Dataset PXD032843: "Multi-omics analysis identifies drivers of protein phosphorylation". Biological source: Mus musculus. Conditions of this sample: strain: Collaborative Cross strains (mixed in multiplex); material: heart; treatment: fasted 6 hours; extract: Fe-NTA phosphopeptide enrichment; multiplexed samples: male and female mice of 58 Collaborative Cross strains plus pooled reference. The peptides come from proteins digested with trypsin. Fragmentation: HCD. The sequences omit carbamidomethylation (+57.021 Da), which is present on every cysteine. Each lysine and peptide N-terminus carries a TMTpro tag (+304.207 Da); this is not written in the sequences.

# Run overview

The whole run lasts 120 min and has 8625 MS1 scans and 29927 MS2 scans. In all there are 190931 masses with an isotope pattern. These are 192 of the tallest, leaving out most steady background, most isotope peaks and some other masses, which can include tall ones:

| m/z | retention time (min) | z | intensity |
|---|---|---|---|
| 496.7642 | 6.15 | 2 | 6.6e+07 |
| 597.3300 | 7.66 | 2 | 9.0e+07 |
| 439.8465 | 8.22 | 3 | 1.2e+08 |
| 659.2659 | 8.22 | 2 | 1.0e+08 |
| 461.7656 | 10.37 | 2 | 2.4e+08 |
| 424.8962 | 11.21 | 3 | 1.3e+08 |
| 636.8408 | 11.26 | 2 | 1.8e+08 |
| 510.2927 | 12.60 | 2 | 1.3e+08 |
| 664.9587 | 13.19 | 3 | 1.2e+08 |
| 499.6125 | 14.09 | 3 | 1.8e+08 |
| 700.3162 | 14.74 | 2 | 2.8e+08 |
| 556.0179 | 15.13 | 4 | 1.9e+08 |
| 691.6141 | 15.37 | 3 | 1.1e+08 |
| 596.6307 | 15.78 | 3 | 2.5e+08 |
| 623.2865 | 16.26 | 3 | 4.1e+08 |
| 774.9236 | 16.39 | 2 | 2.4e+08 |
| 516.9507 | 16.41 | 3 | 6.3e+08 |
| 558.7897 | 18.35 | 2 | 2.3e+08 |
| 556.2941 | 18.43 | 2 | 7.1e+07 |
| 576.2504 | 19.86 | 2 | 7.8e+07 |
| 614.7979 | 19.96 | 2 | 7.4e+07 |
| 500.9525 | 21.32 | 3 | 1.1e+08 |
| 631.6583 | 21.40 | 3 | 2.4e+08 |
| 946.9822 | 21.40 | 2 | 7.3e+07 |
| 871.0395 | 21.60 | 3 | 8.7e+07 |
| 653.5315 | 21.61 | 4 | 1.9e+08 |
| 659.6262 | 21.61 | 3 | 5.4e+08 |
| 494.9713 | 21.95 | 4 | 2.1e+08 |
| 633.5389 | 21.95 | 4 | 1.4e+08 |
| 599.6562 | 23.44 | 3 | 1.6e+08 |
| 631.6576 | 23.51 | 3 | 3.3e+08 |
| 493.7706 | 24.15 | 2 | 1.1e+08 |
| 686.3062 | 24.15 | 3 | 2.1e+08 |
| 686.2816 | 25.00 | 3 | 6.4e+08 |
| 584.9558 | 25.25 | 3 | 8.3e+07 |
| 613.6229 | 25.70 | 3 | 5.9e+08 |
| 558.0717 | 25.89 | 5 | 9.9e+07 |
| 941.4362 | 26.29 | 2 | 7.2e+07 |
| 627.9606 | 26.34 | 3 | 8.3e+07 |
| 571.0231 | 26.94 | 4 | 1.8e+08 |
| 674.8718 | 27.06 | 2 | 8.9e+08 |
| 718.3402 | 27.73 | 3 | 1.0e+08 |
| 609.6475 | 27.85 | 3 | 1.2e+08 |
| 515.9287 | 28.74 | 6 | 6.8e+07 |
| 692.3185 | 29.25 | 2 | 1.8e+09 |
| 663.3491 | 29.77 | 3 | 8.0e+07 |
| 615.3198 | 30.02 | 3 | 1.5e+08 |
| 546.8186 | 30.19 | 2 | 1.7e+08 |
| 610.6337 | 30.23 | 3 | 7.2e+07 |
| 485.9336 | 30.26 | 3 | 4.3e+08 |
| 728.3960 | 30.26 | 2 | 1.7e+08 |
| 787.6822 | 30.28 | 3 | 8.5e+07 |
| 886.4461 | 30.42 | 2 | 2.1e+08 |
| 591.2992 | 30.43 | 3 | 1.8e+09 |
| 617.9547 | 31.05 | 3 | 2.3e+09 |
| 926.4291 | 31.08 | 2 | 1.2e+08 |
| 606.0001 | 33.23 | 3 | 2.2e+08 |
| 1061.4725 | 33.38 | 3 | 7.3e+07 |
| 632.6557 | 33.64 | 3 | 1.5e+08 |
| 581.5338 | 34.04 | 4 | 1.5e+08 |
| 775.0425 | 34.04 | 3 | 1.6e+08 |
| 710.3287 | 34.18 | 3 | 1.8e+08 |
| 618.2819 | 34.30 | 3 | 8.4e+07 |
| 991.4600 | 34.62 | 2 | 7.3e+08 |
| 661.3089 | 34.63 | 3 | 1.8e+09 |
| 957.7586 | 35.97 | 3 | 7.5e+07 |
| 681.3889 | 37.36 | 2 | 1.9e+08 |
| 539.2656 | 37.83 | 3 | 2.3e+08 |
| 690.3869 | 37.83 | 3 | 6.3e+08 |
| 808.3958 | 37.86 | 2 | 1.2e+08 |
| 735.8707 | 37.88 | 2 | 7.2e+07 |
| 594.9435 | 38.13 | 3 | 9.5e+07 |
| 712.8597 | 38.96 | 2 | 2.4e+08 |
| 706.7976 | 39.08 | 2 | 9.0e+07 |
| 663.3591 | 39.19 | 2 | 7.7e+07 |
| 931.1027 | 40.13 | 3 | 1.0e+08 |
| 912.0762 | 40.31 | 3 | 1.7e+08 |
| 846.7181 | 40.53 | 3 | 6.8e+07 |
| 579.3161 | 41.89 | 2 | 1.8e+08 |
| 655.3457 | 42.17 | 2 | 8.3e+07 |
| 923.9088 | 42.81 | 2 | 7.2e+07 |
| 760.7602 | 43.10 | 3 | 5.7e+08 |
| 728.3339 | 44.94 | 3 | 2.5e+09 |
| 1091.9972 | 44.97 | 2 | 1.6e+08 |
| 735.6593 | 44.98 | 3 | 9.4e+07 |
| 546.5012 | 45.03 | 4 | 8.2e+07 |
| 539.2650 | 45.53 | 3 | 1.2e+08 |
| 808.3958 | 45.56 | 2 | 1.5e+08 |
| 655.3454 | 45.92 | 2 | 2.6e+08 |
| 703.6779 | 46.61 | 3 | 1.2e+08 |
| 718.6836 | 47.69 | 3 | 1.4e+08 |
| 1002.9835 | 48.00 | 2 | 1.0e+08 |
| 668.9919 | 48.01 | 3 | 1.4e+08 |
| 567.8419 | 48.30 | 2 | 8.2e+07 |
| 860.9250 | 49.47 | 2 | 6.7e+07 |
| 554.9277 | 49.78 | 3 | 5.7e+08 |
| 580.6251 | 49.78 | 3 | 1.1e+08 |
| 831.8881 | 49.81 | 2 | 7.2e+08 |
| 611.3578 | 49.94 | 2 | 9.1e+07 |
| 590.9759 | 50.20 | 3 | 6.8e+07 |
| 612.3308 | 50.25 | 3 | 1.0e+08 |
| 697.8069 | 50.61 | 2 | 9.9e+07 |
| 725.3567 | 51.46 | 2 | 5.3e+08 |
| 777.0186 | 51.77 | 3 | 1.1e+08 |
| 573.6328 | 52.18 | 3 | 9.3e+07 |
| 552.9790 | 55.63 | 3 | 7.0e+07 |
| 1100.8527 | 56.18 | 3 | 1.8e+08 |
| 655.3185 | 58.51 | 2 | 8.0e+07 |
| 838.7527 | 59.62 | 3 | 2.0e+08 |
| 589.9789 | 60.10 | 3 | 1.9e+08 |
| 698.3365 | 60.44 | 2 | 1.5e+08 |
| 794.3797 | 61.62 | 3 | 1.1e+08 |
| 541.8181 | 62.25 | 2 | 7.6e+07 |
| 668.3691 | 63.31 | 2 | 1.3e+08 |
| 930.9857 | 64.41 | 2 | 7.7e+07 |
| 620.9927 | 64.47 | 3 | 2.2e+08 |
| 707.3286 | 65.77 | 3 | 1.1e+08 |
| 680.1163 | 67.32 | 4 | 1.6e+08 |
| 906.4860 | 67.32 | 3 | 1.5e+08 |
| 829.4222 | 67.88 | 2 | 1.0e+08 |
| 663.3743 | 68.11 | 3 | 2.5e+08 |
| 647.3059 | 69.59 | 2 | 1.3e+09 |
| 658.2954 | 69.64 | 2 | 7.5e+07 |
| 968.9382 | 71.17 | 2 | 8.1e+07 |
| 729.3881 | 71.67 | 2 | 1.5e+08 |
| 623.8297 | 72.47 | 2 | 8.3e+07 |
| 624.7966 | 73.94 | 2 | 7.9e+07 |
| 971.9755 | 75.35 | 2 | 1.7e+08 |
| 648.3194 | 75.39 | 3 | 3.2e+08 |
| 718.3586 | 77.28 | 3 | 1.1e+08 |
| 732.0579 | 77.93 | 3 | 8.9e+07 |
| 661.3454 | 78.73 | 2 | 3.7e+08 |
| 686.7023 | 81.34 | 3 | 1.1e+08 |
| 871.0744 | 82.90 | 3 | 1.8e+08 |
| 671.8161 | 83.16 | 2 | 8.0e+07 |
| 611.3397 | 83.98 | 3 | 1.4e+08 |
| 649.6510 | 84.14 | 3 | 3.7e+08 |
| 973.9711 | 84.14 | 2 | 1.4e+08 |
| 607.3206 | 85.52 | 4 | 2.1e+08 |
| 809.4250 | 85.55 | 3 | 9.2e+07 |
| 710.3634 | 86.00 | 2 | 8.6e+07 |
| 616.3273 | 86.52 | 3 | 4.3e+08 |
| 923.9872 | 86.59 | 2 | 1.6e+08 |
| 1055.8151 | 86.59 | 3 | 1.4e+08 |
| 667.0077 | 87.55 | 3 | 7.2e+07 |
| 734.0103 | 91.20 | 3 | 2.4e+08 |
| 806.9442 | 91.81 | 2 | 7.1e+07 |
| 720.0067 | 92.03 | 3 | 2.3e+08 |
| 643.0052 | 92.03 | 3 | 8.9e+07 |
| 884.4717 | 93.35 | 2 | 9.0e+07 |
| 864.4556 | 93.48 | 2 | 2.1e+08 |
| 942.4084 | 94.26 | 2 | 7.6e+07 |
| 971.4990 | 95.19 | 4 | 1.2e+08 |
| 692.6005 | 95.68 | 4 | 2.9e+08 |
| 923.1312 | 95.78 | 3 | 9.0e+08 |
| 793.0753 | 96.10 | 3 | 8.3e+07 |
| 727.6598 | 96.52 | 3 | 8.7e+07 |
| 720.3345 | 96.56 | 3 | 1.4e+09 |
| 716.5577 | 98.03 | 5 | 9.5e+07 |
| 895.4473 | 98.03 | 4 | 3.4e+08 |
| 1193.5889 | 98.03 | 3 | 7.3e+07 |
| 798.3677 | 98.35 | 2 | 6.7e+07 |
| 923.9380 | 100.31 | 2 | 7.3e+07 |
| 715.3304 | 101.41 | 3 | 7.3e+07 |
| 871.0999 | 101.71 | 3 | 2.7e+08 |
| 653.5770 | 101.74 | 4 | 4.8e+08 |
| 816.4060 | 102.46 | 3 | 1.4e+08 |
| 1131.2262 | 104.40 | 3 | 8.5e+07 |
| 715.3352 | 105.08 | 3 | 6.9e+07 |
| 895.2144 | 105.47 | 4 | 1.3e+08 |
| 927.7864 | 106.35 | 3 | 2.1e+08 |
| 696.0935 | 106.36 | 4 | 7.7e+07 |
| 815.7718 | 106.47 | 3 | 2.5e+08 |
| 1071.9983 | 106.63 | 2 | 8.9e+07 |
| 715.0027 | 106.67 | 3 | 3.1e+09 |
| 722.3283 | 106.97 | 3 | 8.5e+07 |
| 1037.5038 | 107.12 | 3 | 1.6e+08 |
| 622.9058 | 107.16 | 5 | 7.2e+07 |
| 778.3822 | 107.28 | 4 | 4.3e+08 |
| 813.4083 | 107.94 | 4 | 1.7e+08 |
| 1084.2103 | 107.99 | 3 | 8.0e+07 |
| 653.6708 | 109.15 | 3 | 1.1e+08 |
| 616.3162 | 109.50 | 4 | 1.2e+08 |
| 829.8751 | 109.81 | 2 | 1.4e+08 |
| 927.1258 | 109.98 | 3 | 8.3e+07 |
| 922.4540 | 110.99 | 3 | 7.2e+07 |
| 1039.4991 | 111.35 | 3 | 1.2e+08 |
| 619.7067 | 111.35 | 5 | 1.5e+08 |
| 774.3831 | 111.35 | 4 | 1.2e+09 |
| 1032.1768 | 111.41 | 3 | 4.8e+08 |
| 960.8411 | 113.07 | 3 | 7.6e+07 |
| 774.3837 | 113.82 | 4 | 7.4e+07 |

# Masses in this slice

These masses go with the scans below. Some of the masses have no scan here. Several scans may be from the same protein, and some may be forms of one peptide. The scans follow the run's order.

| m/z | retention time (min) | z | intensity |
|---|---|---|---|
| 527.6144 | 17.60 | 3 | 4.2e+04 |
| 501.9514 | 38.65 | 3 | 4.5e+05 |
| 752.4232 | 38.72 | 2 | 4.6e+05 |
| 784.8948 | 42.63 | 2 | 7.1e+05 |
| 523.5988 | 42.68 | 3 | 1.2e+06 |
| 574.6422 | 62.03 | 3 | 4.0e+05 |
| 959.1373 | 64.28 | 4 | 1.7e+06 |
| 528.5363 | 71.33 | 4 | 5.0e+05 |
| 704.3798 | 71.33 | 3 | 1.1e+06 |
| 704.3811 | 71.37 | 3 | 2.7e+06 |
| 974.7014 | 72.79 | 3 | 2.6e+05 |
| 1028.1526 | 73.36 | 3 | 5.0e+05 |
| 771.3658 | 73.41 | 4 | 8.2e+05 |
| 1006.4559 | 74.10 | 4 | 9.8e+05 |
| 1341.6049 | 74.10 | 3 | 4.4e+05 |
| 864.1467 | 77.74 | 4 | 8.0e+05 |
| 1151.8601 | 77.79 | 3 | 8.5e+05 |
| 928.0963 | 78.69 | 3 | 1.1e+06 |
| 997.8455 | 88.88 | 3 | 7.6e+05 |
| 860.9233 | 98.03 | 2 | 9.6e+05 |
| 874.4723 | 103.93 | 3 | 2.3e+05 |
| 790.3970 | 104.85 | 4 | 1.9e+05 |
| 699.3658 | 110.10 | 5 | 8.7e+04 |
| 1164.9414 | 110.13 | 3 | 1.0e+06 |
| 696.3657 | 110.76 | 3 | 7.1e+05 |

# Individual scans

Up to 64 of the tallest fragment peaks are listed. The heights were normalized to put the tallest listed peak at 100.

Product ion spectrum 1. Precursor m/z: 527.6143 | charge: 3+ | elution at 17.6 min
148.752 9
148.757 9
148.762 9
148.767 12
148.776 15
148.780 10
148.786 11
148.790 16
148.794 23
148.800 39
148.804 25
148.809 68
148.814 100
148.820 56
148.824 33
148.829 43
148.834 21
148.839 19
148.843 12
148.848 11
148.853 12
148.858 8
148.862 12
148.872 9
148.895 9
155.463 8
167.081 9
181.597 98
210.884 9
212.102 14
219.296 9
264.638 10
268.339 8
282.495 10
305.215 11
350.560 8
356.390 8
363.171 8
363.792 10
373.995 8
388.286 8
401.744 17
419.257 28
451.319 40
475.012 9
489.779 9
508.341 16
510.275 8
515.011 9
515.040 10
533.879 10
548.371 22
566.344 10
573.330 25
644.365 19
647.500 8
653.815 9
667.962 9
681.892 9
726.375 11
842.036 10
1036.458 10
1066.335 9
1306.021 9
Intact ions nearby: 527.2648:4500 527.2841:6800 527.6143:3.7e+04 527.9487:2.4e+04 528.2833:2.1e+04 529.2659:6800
Likeliest peptide: NPGAPNCDK
Match confidence: good, 85%
Runners-up: something unlisted (speculative, 15%)
From: Isoform 2 of Sarcalumenin (Srl, Q7TQ48-1) (or a close relative)
Identified fragments: tag ion 305.22, b1 419.26, y1 451.32, y2 566.34, b3 573.33, b4 644.37, y3 726.38

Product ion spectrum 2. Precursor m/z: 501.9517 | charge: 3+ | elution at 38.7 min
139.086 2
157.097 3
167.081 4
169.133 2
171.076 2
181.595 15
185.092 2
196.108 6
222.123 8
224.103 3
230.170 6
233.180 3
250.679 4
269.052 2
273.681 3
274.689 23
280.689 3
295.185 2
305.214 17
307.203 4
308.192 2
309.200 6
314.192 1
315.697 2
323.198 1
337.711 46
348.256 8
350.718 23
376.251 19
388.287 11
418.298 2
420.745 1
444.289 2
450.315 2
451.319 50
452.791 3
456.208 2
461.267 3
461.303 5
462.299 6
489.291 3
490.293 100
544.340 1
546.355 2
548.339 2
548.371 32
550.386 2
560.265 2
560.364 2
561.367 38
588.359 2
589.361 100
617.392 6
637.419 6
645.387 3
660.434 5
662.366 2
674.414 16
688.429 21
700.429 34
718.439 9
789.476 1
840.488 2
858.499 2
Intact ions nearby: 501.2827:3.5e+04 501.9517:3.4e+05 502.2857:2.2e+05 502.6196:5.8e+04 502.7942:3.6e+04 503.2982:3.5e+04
Likeliest peptide: ANVVTS(+79.97)PK
Match confidence: firm, 99%
From: Isoform 4 of Calcium/calmodulin-dependent protein kinase type II subunit delta (Camk2d, Q6PHZ2-5) (or a close relative)
Identified fragments: int(TS(+79.97)) 269.05, y2++ 274.69, tag ion 305.21, y3-H3PO4++ 309.20, a1 348.26, b1 376.25, y1 451.32, a2 462.30, b2 490.29, y2 548.37, a3 561.37, b3 589.36, y3-H3PO4 617.39, a4 660.43, b4 688.43, y4-H3PO4 718.44, b5 789.48, b6-H3PO4 858.50

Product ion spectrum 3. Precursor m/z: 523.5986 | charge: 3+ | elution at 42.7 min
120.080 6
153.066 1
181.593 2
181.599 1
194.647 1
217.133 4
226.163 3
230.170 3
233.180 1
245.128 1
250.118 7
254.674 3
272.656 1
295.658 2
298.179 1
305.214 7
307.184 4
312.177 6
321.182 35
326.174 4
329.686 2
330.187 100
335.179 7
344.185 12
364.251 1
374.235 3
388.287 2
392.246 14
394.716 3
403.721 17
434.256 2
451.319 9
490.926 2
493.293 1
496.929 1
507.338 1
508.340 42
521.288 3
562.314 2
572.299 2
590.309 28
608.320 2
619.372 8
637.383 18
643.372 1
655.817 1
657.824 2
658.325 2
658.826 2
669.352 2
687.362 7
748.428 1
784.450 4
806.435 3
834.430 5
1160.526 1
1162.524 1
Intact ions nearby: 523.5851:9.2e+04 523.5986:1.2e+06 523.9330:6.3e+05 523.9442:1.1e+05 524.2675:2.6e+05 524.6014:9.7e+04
Likeliest peptide: SES(+79.97)PFEGK
Match confidence: firm, 99%
From: Microtubule-associated protein 1B (Map1b, P14873)
Identified fragments: immonium F 120.08, y1++ 226.16, y2++ 254.67, tag ion 305.21, a1 364.25, b1 392.25, y1 451.32, a2 493.29, y2 508.34, b2 521.29, b3-H3PO4 590.31, y3-H2O 619.37, y3 637.38, b4-H3PO4 687.36, y4 784.45, b5-H3PO4 834.43, y7-NH3 1160.53

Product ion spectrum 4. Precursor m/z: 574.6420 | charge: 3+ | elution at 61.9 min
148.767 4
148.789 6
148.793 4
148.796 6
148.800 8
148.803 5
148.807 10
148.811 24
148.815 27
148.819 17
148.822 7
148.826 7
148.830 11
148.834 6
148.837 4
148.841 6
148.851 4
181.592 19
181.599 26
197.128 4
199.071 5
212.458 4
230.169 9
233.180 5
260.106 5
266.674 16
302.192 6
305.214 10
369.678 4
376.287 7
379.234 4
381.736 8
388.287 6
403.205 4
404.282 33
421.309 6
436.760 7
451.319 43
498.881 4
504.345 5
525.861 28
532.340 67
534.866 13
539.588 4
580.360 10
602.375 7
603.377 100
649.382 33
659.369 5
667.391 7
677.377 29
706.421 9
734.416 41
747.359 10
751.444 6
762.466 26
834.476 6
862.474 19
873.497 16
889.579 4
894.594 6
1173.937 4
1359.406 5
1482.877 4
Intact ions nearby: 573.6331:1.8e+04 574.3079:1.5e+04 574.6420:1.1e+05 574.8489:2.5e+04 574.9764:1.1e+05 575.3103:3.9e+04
Likeliest peptide: VQAMQIS(+79.97)EK
Match confidence: firm, 99%
From: Protein CDV3 (Cdv3, Q4VAA2)
Identified fragments: int(MQ) 260.11, tag ion 305.21, a1 376.29, y4-H3PO4++ 381.74, b1 404.28, y1 451.32, a2 504.35, b2 532.34, y2 580.36, b3 603.38, y3-H3PO4 649.38, a4 706.42, b4 734.42, y3 747.36, y4-H3PO4 762.47, a5 834.48, b5 862.47

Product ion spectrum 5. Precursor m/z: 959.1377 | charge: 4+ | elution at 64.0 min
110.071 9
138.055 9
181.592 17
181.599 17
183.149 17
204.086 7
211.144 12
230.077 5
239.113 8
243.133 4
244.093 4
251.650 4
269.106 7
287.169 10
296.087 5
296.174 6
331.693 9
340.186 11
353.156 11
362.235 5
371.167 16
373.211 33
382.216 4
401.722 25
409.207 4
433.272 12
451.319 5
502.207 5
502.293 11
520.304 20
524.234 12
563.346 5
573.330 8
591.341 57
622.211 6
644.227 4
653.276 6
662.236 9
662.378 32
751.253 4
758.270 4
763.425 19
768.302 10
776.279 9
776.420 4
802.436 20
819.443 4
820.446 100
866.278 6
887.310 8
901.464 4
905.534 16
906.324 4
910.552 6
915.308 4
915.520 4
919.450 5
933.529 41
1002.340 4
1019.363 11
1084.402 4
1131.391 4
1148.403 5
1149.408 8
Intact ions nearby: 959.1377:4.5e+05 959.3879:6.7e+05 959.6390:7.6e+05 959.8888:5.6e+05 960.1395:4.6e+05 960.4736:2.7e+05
Likeliest peptide: GASAATGIPLES(+79.97)DEDSNDNDNDLENENCMHTN
Match confidence: tentative, 60%
Runners-up: GASAATGIPLESDEDS(+79.97)NDNDNDLENENCMHTN (speculative, 30%)
Too few site-determining ions to place the modification firmly.
From: Ubiquitin carboxyl-terminal hydrolase 15 (Usp15, Q8R5H1)
Identified fragments (first sequence): immonium H 110.07, int(IP-CO) 183.15, int(IP) 211.14, int(ND) 230.08, int(HT) 239.11, int(LE) 243.13, int(EN) 244.09, int(MH) 269.11, int(PLE) 340.19, y3-H2O 353.16, b1 362.24, y3 371.17, b2 433.27, y4 502.21, b3-H2O 502.29, b3 520.30, a4 563.35, b4-H2O 573.33, b4 591.34, int(PLES(+79.97)D) 622.21, y5-H2O 644.23, y5 662.24, b5 662.38, int(PLES(+79.97)DE) 751.25, y6-H2O 758.27, b6 763.43, y6 776.28, b7-H2O 802.44, b7 820.45, y7-H2O 887.31, a8 905.53, b8-H2O 915.52, b8 933.53, y8-NH3 1002.34, y8 1019.36, y9 1148.40

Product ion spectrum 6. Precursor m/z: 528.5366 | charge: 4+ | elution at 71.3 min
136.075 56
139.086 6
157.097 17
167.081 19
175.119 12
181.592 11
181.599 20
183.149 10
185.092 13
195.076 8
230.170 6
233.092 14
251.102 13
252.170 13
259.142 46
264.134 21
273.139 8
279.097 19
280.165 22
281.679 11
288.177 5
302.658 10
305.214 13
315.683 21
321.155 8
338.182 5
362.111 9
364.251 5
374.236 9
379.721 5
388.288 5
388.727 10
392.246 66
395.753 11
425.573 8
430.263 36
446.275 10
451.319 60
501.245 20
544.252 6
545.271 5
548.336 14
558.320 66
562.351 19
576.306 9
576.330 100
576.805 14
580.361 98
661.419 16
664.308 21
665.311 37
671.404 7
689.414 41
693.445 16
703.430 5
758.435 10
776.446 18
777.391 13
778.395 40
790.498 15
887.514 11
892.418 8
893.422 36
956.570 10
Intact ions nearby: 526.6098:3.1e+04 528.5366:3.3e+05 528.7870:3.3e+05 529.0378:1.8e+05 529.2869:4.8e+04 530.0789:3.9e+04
Likeliest peptide: SPSLSPSPPS(+79.97)PIEK
Match confidence: good, 90%
Runners-up: SPSLSPS(+79.97)PPSPIEK (speculative, 10%)
Too few site-determining ions to place the modification firmly.
From: Microtubule-associated protein 1B (Map1b, P14873)
Identified fragments (first sequence): int(PS-CO) 157.10, int(PS-H2O) 167.08, int(PS) 185.09, y2-H2O++ 281.68, tag ion 305.21, int(PPS(+79.97)) 362.11, a1 364.25, b1 392.25, y4++ 395.75, y5-H3PO4++ 430.26, y1 451.32, a3 548.34, b3-H2O 558.32, y2-H2O 562.35, y7++ 576.31, b3 576.33, y2 580.36, a4 661.42, b4-H2O 671.40, b4 689.41, y3 693.45, b5-H2O 758.44, b5 776.45, y4 790.50, y6-H3PO4 956.57

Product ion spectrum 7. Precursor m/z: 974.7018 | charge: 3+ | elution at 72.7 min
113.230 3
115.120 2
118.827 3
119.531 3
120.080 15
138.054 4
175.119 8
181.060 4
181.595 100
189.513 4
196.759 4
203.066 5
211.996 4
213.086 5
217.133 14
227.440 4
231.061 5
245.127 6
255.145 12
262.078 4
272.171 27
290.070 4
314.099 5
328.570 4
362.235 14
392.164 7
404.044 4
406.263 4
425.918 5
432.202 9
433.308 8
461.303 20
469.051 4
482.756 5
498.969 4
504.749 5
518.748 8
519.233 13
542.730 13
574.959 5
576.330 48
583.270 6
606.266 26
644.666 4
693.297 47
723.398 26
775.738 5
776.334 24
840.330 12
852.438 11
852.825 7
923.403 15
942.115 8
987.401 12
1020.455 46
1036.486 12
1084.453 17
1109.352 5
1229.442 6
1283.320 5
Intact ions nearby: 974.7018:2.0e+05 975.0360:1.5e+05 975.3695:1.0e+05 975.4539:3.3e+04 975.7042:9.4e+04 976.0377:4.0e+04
Likeliest peptide: GVDFES(+79.97)DEDDDDDPFM(+15.99)SSSCPR
Match confidence: firm, 99%
From: Double-strand break repair protein MRE11 (Mre11, Q61216)
Identified fragments: immonium F 120.08, y1 175.12, int(DD-CO) 203.07, int(DP) 213.09, int(PF-CO) 217.13, int(DD) 231.06, int(PF) 245.13, y2-NH3 255.15, y2 272.17, b1 362.24, int(PFM(+15.99)) 392.16, y3 432.20, a2 433.31, b2 461.30, y4 519.23, y9++ 542.73, b3 576.33, y5 606.27, y6 693.30, b4 723.40, y7-CH4SO 776.33, y7 840.33, b5 852.44, y8-CH4SO 923.40, y8 987.40, y9-CH4SO 1020.46, b7-H3PO4 1036.49, y9 1084.45

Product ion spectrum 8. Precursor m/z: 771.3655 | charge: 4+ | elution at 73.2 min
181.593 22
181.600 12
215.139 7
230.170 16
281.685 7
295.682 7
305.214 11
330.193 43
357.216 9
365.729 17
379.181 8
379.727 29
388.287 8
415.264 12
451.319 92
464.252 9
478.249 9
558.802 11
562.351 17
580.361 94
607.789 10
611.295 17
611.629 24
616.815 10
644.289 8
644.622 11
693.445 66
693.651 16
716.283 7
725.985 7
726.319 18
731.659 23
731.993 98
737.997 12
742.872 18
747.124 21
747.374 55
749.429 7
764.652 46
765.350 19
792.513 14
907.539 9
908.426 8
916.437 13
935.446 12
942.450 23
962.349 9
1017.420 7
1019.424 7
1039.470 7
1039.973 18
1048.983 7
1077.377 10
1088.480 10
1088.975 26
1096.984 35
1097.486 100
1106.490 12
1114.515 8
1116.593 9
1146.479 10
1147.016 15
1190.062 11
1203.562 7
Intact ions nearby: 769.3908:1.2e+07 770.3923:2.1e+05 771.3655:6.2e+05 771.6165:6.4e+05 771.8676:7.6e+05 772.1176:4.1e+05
Likeliest peptide: RES(+79.97)VVSGDDRAEEDMDDVLEK
Match confidence: firm, 99%
From: Microtubule-associated protein 1B (Map1b, P14873)
Identified fragments: b2++ 295.68, tag ion 305.21, b3-H3PO4++ 330.19, b3++ 379.18, b4-H3PO4++ 379.73, y1 451.32, b5++ 478.25, b8-H3PO4++ 558.80, y2-H2O 562.35, y2 580.36, b8++ 607.79, y3 693.45, y4 792.51, y5 907.54, b14-H3PO4++ 916.44, b16-H3PO4++ 1039.47, b17-H3PO4++ 1096.98, b8-H3PO4 1116.59

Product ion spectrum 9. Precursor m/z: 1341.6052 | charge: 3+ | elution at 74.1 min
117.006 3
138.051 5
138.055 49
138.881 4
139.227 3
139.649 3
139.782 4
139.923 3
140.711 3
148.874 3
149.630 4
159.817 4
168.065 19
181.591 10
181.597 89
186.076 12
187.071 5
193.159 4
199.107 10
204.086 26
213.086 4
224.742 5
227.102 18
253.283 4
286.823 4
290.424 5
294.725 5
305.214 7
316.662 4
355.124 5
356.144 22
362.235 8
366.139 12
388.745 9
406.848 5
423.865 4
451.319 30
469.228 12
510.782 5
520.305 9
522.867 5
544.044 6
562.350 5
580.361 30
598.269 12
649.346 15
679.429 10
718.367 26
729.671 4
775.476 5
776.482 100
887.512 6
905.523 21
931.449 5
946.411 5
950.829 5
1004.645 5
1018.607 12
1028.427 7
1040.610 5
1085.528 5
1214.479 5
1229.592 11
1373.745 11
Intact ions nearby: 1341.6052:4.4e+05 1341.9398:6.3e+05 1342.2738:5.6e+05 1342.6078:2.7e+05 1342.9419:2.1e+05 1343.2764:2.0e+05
Likeliest peptide: GSAES(+79.97)PDEGITTTEGEGECEQTPEELEPVEK
Match confidence: good, 90%
From: Microtubule-associated protein 1B (Map1b, P14873)
Identified fragments: int(EG) 187.07, int(TP) 199.11, int(PD) 213.09, int(PE) 227.10, tag ion 305.21, int(PEE) 356.14, b1 362.24, y4++ 388.75, y1 451.32, int(PEEL) 469.23, b3 520.31, y2-H2O 562.35, y2 580.36, int(PEELE) 598.27, b4 649.35, y3 679.43, b5-H3PO4 718.37, y4 776.48, y5-H2O 887.51, y5 905.52, y6 1018.61, b7 1028.43, b9 1214.48, b10-H3PO4 1229.59, y9 1373.75

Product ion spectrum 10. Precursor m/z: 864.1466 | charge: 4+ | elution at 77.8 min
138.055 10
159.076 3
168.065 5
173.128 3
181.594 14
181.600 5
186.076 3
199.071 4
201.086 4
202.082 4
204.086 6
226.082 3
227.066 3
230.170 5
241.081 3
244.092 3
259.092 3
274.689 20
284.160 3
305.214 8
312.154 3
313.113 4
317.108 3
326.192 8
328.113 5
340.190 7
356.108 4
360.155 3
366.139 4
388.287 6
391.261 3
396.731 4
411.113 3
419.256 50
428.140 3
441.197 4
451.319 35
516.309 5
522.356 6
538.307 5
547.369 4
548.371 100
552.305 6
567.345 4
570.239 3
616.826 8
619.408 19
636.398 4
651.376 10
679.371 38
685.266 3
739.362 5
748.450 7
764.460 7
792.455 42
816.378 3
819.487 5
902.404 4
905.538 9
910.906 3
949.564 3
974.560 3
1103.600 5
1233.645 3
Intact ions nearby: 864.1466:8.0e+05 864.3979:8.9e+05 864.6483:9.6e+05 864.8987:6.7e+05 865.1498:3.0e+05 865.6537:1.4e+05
Likeliest peptide: NPYLLS(+79.97)EEEDGDGDASIENSDAEAPK
Match confidence: good, 90%
From: Ribosome quality control complex subunit NEMF (Nemf, Q8CCP0)
Identified fragments: int(AS) 159.08, int(AE) 201.09, int(NS) 202.08, int(EN-H2O) 226.08, int(EE-H2O) 241.08, int(EN) 244.09, int(EE) 259.09, y2++ 274.69, tag ion 305.21, int(NSD) 317.11, a1 391.26, b1 419.26, y1 451.32, b2 516.31, y2 548.37, y3 619.41, a3 651.38, b3 679.37, y4 748.45, a4 764.46, b4 792.46, y5 819.49, b5 905.54, b6-H3PO4 974.56, b7-H3PO4 1103.60

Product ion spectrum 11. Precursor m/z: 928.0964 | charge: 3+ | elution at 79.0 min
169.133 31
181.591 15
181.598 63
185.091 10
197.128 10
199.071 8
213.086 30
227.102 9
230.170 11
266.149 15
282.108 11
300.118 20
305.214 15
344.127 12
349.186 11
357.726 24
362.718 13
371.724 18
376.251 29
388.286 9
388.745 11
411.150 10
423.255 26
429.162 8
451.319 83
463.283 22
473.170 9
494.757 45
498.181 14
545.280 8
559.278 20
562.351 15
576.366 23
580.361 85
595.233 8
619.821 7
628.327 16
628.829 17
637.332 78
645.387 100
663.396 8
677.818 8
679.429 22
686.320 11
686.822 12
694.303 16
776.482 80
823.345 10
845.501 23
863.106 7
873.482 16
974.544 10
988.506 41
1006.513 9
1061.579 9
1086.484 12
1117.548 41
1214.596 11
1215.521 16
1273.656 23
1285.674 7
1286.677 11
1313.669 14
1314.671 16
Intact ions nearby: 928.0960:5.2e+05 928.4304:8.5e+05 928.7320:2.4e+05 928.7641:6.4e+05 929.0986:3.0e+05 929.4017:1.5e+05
Likeliest peptide: ASLS(+79.97)PMDEPVPDSES(+79.97)PVEK
Match confidence: firm, 98%
From: Microtubule-associated protein 1B (Map1b, P14873)
Identified fragments: int(PV-CO) 169.13, int(PD-CO) 185.09, int(PV) 197.13, int(PD) 213.09, int(EP) 227.10, int(PDS-H2O) 282.11, int(PDS) 300.12, tag ion 305.21, int(PMD) 344.13, b1 376.25, y4++ 388.75, y5-H3PO4++ 423.26, int(PDSE) 429.16, y1 451.32, b2 463.28, int(PMDE) 473.17, y2-H2O 562.35, b3 576.37, y2 580.36, y9-H3PO4++ 637.33, b4-H3PO4 645.39, y3 679.43, y9++ 686.32, y9++ isotope 686.82, y4 776.48, y5-H3PO4 845.50, b6-H3PO4 873.48, y6-H3PO4 974.54, b7-H3PO4 988.51, y7-H3PO4 1061.58, b7 1086.48, b8-H3PO4 1117.55, b9-H3PO4 1214.60, b8 1215.52, y9-H3PO4 1273.66, b10-H3PO4 1313.67, b10-H3PO4 isotope 1314.67

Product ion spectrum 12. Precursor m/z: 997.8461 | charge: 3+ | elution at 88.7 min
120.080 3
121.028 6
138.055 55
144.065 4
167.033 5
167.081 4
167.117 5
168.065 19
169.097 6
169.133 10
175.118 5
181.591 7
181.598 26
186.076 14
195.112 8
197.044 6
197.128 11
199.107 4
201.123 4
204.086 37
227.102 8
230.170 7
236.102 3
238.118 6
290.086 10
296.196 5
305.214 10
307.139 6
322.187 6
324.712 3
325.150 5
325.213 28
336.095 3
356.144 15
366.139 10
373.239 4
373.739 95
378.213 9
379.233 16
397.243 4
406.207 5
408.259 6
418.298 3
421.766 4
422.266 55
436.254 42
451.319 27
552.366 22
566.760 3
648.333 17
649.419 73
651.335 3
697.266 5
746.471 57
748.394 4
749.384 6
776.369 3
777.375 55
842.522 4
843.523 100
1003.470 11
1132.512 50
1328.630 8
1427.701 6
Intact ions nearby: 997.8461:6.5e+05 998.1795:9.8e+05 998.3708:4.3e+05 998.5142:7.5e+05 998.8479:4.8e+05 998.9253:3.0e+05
Likeliest peptide: MPDEPEEPVVTVSS(+79.97)PAVPPPTK
Match confidence: fair, 70%
Runners-up: MPDEPEEPVVTVS(+79.97)SPAVPPPTK (speculative, 20%); MPDEPEEPVVT(+79.97)VSSPAVPPPTK (speculative, 10%)
Too few site-determining ions to place the modification firmly.
From: Bromodomain-containing protein 4 (Brd4, Q9ESU6)
Identified fragments (first sequence): int(PP-CO) 167.12, int(PA) 169.10, int(PV-CO) 169.13, int(PP) 195.11, int(PV) 197.13, int(PT) 199.11, int(VT) 201.12, int(EP) 227.10, int(PVV) 296.20, tag ion 305.21, y3++ 325.21, int(S(+79.97)PA) 336.10, int(EPE) 356.14, y4++ 373.74, int(PVVT) 397.24, a1 408.26, y5++ 422.27, b1 436.25, y1 451.32, y2 552.37, b3 648.33, y3 649.42, int(PEEPVV) 651.34, int(PDEPEE) 697.27, y4 746.47, a4 749.38, b4 777.38, y5 843.52, b6 1003.47, b7 1132.51, b9 1328.63, b10 1427.70

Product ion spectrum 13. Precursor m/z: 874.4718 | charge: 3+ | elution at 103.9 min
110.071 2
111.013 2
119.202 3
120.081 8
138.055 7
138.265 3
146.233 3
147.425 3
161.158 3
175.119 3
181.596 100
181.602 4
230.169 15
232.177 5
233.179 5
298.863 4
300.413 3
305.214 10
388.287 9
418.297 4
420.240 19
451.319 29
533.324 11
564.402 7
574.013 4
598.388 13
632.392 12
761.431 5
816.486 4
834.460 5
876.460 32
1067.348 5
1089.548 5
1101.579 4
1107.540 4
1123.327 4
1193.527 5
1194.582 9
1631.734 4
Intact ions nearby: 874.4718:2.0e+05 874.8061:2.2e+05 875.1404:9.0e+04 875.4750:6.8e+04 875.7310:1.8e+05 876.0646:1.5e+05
Likeliest peptide: DIVEDPDKFY(+79.97)IFK
Match confidence: firm, 99%
From: Isoform 2 of Sarcalumenin (Srl, Q7TQ48-1) (or a close relative)
Identified fragments: immonium F 120.08, tag ion 305.21, b1 420.24, y1 451.32, b2 533.32, y2 598.39, b3 632.39, b4 761.43, b9++ 834.46, b5 876.46

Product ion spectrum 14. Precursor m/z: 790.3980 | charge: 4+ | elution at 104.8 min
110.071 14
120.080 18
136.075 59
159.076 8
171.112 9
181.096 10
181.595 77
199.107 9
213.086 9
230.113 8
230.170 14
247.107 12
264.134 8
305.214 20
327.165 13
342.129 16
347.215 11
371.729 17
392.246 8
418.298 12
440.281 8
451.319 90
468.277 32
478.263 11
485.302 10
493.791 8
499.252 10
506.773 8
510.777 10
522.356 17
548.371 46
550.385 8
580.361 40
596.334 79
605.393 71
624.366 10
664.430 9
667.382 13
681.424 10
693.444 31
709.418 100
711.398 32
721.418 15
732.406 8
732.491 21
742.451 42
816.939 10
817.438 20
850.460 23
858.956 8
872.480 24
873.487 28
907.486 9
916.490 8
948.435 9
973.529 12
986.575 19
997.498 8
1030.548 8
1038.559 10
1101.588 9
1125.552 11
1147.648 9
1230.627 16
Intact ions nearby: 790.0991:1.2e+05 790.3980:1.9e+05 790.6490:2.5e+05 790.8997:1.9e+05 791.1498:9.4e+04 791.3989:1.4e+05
Likeliest peptide: YQLYTGAEPTTS(+79.97)EFTVLMHGPK
Match confidence: tentative, 60%
Runners-up: YQLYTGAEPTT(+79.97)SEFTVLMHGPK (speculative, 35%)
Too few site-determining ions to place the modification firmly.
From: Isoform 2 of Sarcalumenin (Srl, Q7TQ48-1) (or a close relative)
Identified fragments (first sequence): immonium H 110.07, immonium F 120.08, immonium Y 136.08, int(TG) 159.08, int(PT-CO) 171.11, int(PT-H2O) 181.10, int(PT) 199.11, int(TGA) 230.11, tag ion 305.21, y4++ 371.73, a1 440.28, y1 451.32, b1 468.28, y6++ 493.79, y2 548.37, b2 596.33, y3 605.39, y9++ 667.38, a3 681.42, b3 709.42, y4 742.45, y12-H3PO4++ 816.94, y12-H3PO4++ isotope 817.44, b4 872.48, y5 873.49, b5 973.53, y6 986.58, b6 1030.55, b7 1101.59, b8 1230.63

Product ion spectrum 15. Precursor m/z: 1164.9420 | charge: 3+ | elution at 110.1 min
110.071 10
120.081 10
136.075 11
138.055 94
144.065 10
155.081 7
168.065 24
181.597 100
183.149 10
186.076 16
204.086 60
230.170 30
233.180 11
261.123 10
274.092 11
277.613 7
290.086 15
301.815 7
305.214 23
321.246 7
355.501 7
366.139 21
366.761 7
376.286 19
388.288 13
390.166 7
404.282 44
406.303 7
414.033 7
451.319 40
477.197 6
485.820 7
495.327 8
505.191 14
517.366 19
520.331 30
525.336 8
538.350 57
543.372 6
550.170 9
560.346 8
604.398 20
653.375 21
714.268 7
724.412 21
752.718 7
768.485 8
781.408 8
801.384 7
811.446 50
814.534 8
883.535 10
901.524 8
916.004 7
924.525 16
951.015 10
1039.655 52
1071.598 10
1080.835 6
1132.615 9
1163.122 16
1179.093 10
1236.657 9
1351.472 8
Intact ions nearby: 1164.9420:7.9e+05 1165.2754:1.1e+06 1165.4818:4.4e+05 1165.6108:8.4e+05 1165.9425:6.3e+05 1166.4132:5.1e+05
Likeliest peptide: VLSPLRS(+79.97)PPLLGSESPYEDFLSADSK
Match confidence: good, 95%
From: Microtubule-associated protein 1B (Map1b, P14873)
Identified fragments: immonium F 120.08, immonium Y 136.08, tag ion 305.21, a1 376.29, int(PYE) 390.17, b1 404.28, y1 451.32, int(ESPY) 477.20, b6++ 485.82, int(PYED) 505.19, b2 517.37, y2 538.35, b3 604.40, y3 653.38, y4 724.41, y5 811.45, b5 814.53, b14++ 916.00, y6 924.53, b15-NH3++ 951.02, b7-H3PO4 1039.66, y7 1071.60

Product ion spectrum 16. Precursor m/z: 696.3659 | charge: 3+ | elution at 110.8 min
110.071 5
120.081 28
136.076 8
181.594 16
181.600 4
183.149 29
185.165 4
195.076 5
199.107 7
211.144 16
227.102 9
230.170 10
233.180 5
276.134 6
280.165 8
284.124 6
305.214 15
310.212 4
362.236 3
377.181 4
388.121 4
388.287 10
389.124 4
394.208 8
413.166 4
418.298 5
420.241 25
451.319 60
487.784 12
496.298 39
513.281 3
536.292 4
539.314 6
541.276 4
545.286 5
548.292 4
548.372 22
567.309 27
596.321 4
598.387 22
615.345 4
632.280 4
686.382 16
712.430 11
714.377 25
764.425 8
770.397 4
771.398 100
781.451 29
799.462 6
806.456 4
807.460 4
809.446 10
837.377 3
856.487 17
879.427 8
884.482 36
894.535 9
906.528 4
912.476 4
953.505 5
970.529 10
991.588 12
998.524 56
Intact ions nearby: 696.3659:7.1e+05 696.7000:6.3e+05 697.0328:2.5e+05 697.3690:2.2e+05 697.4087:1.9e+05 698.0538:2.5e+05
Likeliest peptide: DFFGINPIS(+79.97)NFK
Match confidence: firm, 99%
From: Isoform 2 of Sarcalumenin (Srl, Q7TQ48-1) (or a close relative)
Identified fragments: immonium F 120.08, int(PI-CO) 183.15, int(PI) 211.14, tag ion 305.21, b1 420.24, y1 451.32, y6-H3PO4++ 496.30, a2 539.31, y6++ 545.29, b2 567.31, y2 598.39, a3 686.38, y3 712.43, b3 714.38, b4 771.40, y4-H3PO4 781.45, a5 856.49, y4 879.43, b5 884.48, y5-H3PO4 894.54, a6 970.53, y6-H3PO4 991.59, b6 998.52

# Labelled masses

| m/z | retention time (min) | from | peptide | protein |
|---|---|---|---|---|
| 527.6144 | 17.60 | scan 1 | NPGAPNCDK | Srl (or a close relative) |
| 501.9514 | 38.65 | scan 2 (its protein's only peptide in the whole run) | ANVVTS(+79.97)PK | Camk2d (or a close relative) (rests on one peptide) |
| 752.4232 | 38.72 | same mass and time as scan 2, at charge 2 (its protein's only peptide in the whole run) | ANVVTS(+79.97)PK | Camk2d (or a close relative) (rests on one peptide) |
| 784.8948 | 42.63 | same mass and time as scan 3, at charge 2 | SES(+79.97)PFEGK | Map1b |
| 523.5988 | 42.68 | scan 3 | SES(+79.97)PFEGK | Map1b |
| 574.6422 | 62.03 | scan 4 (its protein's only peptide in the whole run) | VQAMQIS(+79.97)EK | Cdv3 (rests on one peptide) |
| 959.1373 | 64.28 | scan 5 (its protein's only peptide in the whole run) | GASAATGIPLES(+79.97)DEDSNDNDNDLENENCMHTN (site uncertain) | Usp15 (rests on one peptide) |
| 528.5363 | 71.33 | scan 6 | SPSLSPSPPS(+79.97)PIEK (site uncertain) | Map1b |
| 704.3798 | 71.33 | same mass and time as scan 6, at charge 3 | SPSLSPSPPS(+79.97)PIEK (site uncertain) | Map1b |
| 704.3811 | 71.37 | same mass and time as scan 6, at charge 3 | SPSLSPSPPS(+79.97)PIEK (site uncertain) | Map1b |
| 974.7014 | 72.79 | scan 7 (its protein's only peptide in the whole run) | GVDFES(+79.97)DEDDDDDPFM(+15.99)SSSCPR | Mre11 (rests on one peptide) |
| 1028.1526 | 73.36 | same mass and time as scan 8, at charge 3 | RES(+79.97)VVSGDDRAEEDMDDVLEK | Map1b |
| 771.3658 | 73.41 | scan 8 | RES(+79.97)VVSGDDRAEEDMDDVLEK | Map1b |
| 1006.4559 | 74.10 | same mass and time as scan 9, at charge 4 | GSAES(+79.97)PDEGITTTEGEGECEQTPEELEPVEK | Map1b |
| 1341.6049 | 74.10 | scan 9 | GSAES(+79.97)PDEGITTTEGEGECEQTPEELEPVEK | Map1b |
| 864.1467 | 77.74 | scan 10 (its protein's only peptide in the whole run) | NPYLLS(+79.97)EEEDGDGDASIENSDAEAPK | Nemf (rests on one peptide) |
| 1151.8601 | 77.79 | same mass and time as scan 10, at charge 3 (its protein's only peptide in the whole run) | NPYLLS(+79.97)EEEDGDGDASIENSDAEAPK | Nemf (rests on one peptide) |
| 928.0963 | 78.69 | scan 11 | ASLS(+79.97)PMDEPVPDSES(+79.97)PVEK | Map1b |
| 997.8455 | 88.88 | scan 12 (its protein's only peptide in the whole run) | MPDEPEEPVVTVSS(+79.97)PAVPPPTK (site uncertain) | Brd4 (rests on one peptide) |
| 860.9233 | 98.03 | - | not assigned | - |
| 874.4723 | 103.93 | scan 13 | DIVEDPDKFY(+79.97)IFK | Srl (or a close relative) |
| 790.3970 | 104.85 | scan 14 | YQLYTGAEPTTS(+79.97)EFTVLMHGPK (site uncertain) | Srl (or a close relative) |
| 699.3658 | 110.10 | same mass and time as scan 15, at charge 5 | VLSPLRS(+79.97)PPLLGSESPYEDFLSADSK | Map1b |
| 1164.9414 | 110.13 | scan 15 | VLSPLRS(+79.97)PPLLGSESPYEDFLSADSK | Map1b |
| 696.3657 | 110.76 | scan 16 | DFFGINPIS(+79.97)NFK | Srl (or a close relative) |

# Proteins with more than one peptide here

- Scans 1, 13, 14 and 16: 4 peptides of Isoform 2 of Sarcalumenin (Srl, Q7TQ48-1). These scans cover residues 558-579, 807-819, 840-851 and 888-896 of its 910 residues. Each could also come from a close relative.
- Scans 3, 6, 8, 9, 11 and 15: 6 peptides of Microtubule-associated protein 1B (Map1b, P14873). These scans cover residues 884-914, 987-1007, 1251-1264, 1370-1414 and 1420-1427 of its 2464 residues.